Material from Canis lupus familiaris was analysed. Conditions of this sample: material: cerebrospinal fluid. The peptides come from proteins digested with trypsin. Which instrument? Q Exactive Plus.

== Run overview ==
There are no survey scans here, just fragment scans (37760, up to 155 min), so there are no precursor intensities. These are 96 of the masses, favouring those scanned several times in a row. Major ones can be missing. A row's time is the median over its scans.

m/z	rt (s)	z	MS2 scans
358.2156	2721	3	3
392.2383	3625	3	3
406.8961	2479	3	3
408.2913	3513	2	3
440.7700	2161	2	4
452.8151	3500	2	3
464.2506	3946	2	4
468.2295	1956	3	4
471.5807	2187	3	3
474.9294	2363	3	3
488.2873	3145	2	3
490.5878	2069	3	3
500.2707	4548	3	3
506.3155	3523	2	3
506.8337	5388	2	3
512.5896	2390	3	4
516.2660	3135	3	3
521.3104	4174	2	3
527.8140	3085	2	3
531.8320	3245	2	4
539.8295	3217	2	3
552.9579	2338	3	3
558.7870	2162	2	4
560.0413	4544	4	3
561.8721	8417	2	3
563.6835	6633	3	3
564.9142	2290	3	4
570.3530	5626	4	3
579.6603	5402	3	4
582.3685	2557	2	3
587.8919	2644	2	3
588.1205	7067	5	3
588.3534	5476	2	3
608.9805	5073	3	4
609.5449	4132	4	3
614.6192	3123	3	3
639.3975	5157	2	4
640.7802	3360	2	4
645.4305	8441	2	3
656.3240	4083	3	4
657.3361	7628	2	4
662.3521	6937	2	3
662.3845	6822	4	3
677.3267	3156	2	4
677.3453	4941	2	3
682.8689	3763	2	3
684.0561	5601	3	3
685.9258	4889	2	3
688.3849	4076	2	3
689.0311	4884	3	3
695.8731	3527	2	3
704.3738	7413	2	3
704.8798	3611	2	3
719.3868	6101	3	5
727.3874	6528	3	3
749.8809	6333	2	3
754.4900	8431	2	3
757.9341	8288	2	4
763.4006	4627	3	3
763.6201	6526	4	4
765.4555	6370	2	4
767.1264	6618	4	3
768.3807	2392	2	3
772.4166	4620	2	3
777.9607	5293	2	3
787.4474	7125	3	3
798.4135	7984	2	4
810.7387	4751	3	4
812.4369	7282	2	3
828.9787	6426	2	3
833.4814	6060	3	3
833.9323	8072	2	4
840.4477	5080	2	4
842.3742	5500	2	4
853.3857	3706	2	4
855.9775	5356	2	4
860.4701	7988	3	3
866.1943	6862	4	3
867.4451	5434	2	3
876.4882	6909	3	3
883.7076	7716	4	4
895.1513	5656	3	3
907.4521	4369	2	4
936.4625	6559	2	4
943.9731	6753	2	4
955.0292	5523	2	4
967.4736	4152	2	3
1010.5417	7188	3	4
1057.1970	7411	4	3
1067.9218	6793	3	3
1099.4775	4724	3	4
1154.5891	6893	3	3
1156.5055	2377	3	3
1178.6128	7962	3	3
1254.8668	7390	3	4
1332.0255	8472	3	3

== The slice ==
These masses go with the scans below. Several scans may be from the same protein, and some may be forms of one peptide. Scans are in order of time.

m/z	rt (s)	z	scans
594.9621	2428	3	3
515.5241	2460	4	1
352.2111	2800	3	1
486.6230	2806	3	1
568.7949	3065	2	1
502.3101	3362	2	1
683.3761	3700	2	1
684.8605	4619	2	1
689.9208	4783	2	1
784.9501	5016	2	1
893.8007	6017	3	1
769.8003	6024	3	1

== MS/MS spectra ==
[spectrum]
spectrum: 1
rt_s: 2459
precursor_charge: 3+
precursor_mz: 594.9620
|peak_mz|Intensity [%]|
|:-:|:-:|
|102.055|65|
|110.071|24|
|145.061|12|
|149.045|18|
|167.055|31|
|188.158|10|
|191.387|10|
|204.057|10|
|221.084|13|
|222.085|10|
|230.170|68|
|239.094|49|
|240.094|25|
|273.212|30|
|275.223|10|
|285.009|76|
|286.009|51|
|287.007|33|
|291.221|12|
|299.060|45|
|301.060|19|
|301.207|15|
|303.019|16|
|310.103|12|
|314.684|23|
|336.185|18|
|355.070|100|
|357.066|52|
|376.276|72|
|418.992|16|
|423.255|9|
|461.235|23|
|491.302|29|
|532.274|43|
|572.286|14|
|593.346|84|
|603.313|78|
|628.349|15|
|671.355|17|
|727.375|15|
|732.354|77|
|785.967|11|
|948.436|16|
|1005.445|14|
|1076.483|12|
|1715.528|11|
Proposed sequence: none found

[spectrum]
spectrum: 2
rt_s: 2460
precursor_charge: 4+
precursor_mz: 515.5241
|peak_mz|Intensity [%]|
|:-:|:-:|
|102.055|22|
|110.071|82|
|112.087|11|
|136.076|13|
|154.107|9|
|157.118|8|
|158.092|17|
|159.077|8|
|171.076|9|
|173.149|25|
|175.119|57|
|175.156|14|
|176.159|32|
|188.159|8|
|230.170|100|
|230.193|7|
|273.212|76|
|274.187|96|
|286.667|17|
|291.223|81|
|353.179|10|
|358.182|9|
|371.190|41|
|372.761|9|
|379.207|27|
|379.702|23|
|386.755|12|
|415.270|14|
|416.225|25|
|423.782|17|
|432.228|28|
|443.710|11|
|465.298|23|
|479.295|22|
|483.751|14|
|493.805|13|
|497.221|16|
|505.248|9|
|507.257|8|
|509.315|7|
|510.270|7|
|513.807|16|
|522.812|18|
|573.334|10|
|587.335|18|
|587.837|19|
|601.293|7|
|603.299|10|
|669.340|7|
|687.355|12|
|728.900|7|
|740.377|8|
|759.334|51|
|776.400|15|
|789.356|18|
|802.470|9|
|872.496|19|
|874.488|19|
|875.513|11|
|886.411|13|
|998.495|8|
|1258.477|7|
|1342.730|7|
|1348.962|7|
Proposed sequence: (tmt)-K(tmt)GQGQSEPGEYQHR
Match confidence: high, 95%
Source protein: Cell surface glycoprotein MUC18 (MCAM, A0A8I3NKJ4)
Peaks accounted for:
y1	175.119
y4	603.299
y6	789.356
y7	886.411
y7++	443.710
b3++	386.755
b4++	415.270
b5++	479.295
b6++	522.812
b7++	587.335
b10++	728.900
y1-NH3	158.092
b6-H2O++	513.807
imm(E)	102.055
imm(H)	110.071
imm(R-NH3)	112.087
imm(Y)	136.076
intact tag	230.170
b7++ isotope	587.837

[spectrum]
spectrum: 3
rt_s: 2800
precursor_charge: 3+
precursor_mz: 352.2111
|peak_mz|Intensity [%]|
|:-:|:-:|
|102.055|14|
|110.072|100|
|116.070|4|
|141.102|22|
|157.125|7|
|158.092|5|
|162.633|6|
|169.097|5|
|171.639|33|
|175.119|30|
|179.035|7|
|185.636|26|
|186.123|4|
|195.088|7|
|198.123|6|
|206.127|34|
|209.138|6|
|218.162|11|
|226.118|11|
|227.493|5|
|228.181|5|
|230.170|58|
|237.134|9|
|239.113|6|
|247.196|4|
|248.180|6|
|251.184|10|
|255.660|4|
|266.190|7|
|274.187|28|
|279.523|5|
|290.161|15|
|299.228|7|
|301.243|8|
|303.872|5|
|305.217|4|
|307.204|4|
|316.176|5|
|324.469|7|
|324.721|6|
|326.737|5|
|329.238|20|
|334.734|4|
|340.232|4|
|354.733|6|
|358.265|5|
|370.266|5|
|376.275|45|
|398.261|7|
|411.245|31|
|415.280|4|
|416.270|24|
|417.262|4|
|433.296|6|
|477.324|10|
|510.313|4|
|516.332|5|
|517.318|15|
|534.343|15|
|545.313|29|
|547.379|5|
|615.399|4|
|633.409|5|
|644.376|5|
Proposed sequence: (tmt)-VSEVHVR
Match confidence: very high, 99%
Source protein: TGF-beta family profile domain-containing protein (A0A8C0N1V9)
Peaks accounted for:
y1	175.119
y2	274.187
y3	411.245
y3++	206.127
y4	510.313
y4++	255.660
b1	329.238
b2	416.270
b3	545.313
b4	644.376
y1-NH3	158.092
b2-H2O	398.261
a1	301.243
a3	517.318
internal VH-CO	209.138
internal VH	237.134
imm(E)	102.055
imm(H)	110.072
intact tag	230.170

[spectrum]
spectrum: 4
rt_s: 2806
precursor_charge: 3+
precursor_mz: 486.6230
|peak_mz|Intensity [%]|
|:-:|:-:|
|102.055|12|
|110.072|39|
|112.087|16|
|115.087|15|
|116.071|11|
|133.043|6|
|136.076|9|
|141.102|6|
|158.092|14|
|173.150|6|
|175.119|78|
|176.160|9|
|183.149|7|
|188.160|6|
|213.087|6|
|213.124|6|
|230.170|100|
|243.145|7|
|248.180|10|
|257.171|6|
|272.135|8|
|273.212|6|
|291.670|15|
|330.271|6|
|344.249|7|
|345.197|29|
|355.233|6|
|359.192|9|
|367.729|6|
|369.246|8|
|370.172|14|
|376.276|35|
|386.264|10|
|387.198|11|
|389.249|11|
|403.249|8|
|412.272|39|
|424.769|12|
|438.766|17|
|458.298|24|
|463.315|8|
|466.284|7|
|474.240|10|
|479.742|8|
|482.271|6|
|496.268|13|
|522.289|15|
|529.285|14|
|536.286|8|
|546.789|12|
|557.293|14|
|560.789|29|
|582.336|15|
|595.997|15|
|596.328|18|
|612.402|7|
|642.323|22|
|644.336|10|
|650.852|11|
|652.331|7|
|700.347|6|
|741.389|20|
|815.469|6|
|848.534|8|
Proposed sequence: (tmt)-RPPPGAAPPVGGR
Match confidence: very high, 99%
Source protein: TGF-beta family profile domain-containing protein (A0A8C0N1V9)
Peaks accounted for:
y1	175.119
y5++	243.145
y6	582.336
y6++	291.670
b5++	367.729
b6++	403.249
b7++	438.766
y1-NH3	158.092
y3-NH3	272.135
imm(R-NH3)	112.087
intact tag	230.170

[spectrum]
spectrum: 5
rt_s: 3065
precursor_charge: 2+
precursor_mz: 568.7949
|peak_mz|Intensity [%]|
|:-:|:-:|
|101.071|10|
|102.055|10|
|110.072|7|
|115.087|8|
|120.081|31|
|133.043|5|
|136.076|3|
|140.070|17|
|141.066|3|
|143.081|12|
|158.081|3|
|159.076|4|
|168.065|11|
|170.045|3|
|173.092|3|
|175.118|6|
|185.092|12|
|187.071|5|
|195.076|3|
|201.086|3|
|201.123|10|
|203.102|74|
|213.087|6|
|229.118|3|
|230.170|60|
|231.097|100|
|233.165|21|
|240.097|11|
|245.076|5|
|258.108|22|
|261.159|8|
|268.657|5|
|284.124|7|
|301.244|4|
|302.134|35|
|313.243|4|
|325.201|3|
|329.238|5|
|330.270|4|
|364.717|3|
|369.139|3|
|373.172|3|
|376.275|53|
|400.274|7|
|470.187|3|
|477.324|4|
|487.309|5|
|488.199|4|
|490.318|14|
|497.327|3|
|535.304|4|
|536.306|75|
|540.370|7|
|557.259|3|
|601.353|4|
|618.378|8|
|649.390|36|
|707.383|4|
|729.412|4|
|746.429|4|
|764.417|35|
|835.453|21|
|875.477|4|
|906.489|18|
Proposed sequence: TEAADLC(cam)K(tmt)
Match confidence: very high, 99%
Source protein: CD44 antigen (CD44, A0A8I3PCF8)
Peaks accounted for:
y1	376.275
y2	536.306
y3	649.390
y4	764.417
y5	835.453
y6	906.489
b2	231.097
b3	302.134
b4	373.172
b5	488.199
b2-H2O	213.087
b3-H2O	284.124
b5-H2O	470.187
a2	203.102
internal AA-CO	115.087
internal AA	143.081
internal AD-CO	159.076
internal EA-CO	173.092
internal AD	187.071
internal EA	201.086
internal DL-CO	201.123
internal DL	229.118
internal AAD	258.108
imm(E)	102.055
imm(C(cam))	133.043
intact tag	230.170

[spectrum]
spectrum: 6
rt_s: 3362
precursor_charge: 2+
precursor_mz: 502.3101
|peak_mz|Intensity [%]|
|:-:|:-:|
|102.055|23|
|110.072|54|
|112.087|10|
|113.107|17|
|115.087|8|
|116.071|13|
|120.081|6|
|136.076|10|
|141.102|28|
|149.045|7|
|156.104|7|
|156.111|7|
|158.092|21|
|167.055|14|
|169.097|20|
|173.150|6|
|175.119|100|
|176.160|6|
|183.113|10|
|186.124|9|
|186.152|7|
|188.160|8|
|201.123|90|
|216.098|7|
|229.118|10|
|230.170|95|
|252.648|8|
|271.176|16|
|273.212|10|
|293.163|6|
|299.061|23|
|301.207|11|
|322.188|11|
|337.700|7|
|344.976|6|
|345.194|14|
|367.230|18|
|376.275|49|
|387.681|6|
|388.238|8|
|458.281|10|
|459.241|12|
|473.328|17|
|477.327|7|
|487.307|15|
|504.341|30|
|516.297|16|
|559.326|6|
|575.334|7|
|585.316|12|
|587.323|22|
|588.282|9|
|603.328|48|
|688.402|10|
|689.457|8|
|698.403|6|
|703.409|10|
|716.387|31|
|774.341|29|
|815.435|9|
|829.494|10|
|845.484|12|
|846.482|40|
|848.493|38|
Proposed sequence: (tmt)-ASQSLLR
Match confidence: high, 95%
Source protein: Ig-like domain-containing protein (A0A8C0SLK7)
Peaks accounted for:
y1	175.119
y6	703.409
b1	301.207
b2	388.238
b3	516.297
b4	603.328
b6	829.494
y1-NH3	158.092
y2-NH3	271.176
b4-H2O	585.316
b5-H2O	698.403
a1	273.212
a4	575.334
imm(R-NH3)	112.087
intact tag	230.170

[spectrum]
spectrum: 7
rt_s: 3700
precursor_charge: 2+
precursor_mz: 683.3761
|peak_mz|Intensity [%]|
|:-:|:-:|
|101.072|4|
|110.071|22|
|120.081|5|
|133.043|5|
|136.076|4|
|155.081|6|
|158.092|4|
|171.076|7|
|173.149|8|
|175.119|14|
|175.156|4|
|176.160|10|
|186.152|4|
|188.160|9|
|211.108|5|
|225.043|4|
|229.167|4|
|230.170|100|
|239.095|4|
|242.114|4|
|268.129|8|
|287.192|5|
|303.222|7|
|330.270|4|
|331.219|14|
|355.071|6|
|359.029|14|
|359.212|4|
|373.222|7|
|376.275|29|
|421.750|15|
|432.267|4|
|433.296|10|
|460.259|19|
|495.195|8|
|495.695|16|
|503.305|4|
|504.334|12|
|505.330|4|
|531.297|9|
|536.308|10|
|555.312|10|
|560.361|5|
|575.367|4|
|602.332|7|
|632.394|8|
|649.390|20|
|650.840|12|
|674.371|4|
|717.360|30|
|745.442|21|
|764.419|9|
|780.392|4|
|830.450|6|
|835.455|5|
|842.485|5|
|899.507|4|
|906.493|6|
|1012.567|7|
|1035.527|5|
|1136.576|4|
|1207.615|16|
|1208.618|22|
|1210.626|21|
Compared with scan 5, this peptide measures about 229.16 Da heavier. Shared peaks include that scan's y1, y2, y3, y4, y5 and y6. Shifted by that mass: scan 5's b2 to 460.259, b3 to 531.297, b4 to 602.332, b5 to 717.360.
Proposed sequence: (tmt)-TEAADLC(cam)K(tmt)
Match confidence: very high, 99%
Source protein: CD44 antigen (CD44, A0A8I3PCF8)
Peaks accounted for:
y1	376.275
y2	536.308
y3	649.390
y4	764.419
y5	835.455
y6	906.493
y7	1035.527
b1	331.219
b2	460.259
b3	531.297
b4	602.332
b5	717.360
b6	830.450
a1	303.222
a2	432.267
a3	503.305
precursor-H2O++	674.371
imm(C(cam))	133.043
intact tag	230.170

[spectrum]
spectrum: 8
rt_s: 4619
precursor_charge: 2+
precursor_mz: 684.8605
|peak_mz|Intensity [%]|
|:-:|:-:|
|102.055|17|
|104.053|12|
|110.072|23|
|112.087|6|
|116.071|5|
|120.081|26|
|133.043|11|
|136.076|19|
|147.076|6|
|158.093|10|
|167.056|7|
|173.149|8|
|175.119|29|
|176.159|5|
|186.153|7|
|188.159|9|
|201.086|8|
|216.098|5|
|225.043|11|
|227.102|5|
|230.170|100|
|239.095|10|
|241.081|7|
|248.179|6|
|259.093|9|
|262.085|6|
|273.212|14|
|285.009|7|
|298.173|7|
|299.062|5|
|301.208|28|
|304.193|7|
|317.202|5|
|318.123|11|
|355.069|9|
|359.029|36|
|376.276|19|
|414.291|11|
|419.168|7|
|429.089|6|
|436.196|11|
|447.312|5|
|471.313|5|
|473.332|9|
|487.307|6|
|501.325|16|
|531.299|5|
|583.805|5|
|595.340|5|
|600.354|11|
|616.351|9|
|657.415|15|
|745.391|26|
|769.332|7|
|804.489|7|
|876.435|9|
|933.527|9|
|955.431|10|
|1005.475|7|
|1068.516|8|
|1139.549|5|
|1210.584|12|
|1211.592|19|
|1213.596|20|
Proposed sequence: (tmt)-ALSVGFETC(cam)R
Match confidence: very high, 99%
Source protein: CD44 antigen (CD44, A0A8I3PCF8)
Peaks accounted for:
y1	175.119
y3	436.196
y6	769.332
y8	955.431
y9	1068.516
b1	301.208
b2	414.291
b3	501.325
b5	657.415
b6	804.489
b7	933.527
y1-NH3	158.093
y2-NH3	318.123
y3-NH3	419.168
a1	273.212
a3	473.332
imm(E)	102.055
imm(R-NH3)	112.087
imm(F)	120.081
imm(C(cam))	133.043
intact tag	230.170

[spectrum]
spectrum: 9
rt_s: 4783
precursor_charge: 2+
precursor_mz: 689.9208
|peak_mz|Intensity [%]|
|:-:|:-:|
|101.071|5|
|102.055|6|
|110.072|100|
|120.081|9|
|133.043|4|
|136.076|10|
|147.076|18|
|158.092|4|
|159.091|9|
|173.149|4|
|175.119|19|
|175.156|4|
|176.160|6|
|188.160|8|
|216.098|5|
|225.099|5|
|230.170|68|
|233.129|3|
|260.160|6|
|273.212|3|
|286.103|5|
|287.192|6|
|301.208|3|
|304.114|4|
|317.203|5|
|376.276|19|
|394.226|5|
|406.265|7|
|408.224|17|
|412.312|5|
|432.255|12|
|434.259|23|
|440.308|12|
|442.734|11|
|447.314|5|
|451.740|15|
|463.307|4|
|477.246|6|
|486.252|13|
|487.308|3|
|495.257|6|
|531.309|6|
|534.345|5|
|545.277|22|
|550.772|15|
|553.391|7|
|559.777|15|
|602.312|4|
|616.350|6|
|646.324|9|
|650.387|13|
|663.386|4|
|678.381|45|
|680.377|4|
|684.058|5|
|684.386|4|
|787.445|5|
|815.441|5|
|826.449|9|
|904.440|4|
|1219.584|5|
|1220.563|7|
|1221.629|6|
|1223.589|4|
Proposed sequence: (tmt)-PLIYEASK(tmt)
Match confidence: high, 85%
Source protein: Ig-like domain-containing protein (A0A8C0SLK7)
Peaks accounted for:
y1	376.276
y2	463.307
y3	534.345
y4	663.386
y5	826.449
b2	440.308
b3	553.391
a2	412.312
imm(E)	102.055
imm(Y)	136.076
intact tag	230.170

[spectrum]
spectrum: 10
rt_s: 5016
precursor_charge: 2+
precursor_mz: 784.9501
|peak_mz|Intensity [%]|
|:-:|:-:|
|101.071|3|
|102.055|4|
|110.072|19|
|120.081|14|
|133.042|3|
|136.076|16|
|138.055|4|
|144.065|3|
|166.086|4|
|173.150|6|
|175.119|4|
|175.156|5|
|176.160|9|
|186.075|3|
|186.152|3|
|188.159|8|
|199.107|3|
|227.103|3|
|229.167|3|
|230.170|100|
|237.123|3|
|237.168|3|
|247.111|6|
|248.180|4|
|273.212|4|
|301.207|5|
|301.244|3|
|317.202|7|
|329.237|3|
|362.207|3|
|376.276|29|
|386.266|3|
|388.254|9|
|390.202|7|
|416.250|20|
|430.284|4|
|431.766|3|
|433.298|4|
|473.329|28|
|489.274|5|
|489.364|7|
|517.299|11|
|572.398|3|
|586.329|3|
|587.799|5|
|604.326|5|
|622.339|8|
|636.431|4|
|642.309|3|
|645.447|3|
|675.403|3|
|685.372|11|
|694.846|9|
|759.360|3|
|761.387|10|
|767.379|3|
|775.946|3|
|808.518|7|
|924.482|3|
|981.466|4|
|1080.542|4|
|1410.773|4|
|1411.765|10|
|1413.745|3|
Proposed sequence: (tmt)-SLSEDYGVLK(tmt)
Match confidence: very high, 99%
Source protein: Peroxiredoxin-2 (PRDX2, A0A8C0TLA1)
Peaks accounted for:
y1	376.276
y2	489.364
y4	645.447
y5	808.518
b1	317.202
b2	430.284
b5	761.387
b7	981.466
b8	1080.542
precursor-H2O++	775.946
imm(E)	102.055
imm(Y)	136.076
intact tag	230.170

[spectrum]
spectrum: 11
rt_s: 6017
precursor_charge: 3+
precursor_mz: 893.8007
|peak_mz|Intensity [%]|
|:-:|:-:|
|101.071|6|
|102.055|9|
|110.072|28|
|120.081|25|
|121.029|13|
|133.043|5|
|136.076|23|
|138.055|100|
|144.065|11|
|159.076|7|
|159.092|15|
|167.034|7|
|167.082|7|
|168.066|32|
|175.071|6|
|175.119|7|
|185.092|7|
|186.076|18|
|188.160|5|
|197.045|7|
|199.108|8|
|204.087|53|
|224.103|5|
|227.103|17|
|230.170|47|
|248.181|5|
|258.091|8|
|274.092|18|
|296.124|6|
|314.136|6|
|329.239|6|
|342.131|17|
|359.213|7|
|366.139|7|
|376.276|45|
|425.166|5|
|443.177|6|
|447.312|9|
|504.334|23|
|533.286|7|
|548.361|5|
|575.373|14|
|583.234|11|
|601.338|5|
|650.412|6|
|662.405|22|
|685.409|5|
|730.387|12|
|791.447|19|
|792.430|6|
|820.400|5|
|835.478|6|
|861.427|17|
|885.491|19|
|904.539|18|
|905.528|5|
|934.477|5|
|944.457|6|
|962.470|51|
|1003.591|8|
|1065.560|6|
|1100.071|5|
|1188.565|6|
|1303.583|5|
Proposed sequence: (tmt)-EIEEMTPEDTGTLVLESAQK(tmt) via the M+1 peak
Match confidence: very high, 99%
Source protein: Cell surface glycoprotein MUC18 (MCAM, A0A8I3NKJ4)
Peaks accounted for:
y1	376.276
y2	504.334
y3	575.373
y4	662.405
y5	791.447
y6	904.539
y7	1003.591
b1	359.213
b3	601.338
b4	730.387
b5	861.427
b6	962.470
b8	1188.565
b9	1303.583
b6-H2O	944.457
a6	934.477
internal PED	342.131
internal TPED	443.177
imm(Q)	101.071
imm(E)	102.055
intact tag	230.170

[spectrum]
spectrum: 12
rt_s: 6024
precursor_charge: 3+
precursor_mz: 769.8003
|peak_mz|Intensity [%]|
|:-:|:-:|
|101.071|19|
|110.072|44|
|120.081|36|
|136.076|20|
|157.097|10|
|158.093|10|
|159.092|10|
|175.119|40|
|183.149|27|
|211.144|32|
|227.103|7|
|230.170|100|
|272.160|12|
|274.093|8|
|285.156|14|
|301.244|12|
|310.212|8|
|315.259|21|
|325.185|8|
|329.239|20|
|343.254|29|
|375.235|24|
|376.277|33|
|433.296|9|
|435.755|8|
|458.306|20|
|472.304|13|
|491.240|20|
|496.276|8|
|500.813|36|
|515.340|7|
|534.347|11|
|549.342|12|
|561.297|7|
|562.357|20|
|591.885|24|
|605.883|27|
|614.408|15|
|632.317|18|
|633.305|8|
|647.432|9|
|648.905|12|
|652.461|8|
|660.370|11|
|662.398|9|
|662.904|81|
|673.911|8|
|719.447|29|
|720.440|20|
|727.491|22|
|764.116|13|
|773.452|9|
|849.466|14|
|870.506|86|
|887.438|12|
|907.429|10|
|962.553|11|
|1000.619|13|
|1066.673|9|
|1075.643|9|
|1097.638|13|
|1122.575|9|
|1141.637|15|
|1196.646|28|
Proposed sequence: (tmt)-K(tmt)EGGLGPLNIPLVADVTR
Match confidence: very high, 99%
Source protein: Peroxiredoxin-2 (PRDX2, A0A8C0TLA1)
Peaks accounted for:
y1	175.119
y3	375.235
y5	561.297
y6	660.370
y7	773.452
y8	870.506
y8++	435.755
y10	1097.638
b5++	472.304
b6	1000.619
b6++	500.813
b7++	549.342
b8++	605.883
b9++	662.904
b10++	719.447
y1-NH3	158.093
precursor-NH3+++	764.116
internal GGLG	285.156
internal PLV	310.212
internal PLN	325.185
internal PLVAD	496.276
intact tag	230.170

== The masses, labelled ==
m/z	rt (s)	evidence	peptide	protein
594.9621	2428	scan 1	no label	-
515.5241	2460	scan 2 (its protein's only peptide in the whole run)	(tmt)-K(tmt)GQGQSEPGEYQHR	MCAM (rests on one peptide)
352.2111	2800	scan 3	(tmt)-VSEVHVR	TGF-beta family profile domain-containing protein (A0A8C0N1V9)
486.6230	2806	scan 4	(tmt)-RPPPGAAPPVGGR	TGF-beta family profile domain-containing protein (A0A8C0N1V9)
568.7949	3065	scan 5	TEAADLC(cam)K(tmt)	CD44
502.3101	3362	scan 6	(tmt)-ASQSLLR	Ig-like domain-containing protein (A0A8C0SLK7)
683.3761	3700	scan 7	(tmt)-TEAADLC(cam)K(tmt)	CD44
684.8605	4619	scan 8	(tmt)-ALSVGFETC(cam)R	CD44
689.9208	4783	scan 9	(tmt)-PLIYEASK(tmt)	Ig-like domain-containing protein (A0A8C0SLK7)
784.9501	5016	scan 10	(tmt)-SLSEDYGVLK(tmt)	PRDX2
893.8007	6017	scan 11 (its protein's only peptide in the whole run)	(tmt)-EIEEMTPEDTGTLVLESAQK(tmt) via the M+1 peak	MCAM (rests on one peptide)
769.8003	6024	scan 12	(tmt)-K(tmt)EGGLGPLNIPLVADVTR	PRDX2

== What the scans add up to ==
- Scans 2 and 11: 2 peptides of Cell surface glycoprotein MUC18 (MCAM, A0A8I3NKJ4). These scans cover residues 173-186 and 388-407 of its 733 residues.
- Scans 3 and 4: 2 peptides of TGF-beta family profile domain-containing protein (A0A8C0N1V9). These scans cover residues 174-186 and 371-377 of its 519 residues.
- Scans 5, 7 and 8: 2 peptides of CD44 antigen (CD44, A0A8I3PCF8). These scans cover residues 198-205 and 220-229 of its 934 residues.
- Scans 6 and 9: 2 peptides of Ig-like domain-containing protein (A0A8C0SLK7). These scans cover residues 45-51 and 71-78 of its 162 residues.
- Scans 10 and 12: 2 peptides of Peroxiredoxin-2 (PRDX2, A0A8C0TLA1). These scans cover residues 170-197 of its 276 residues.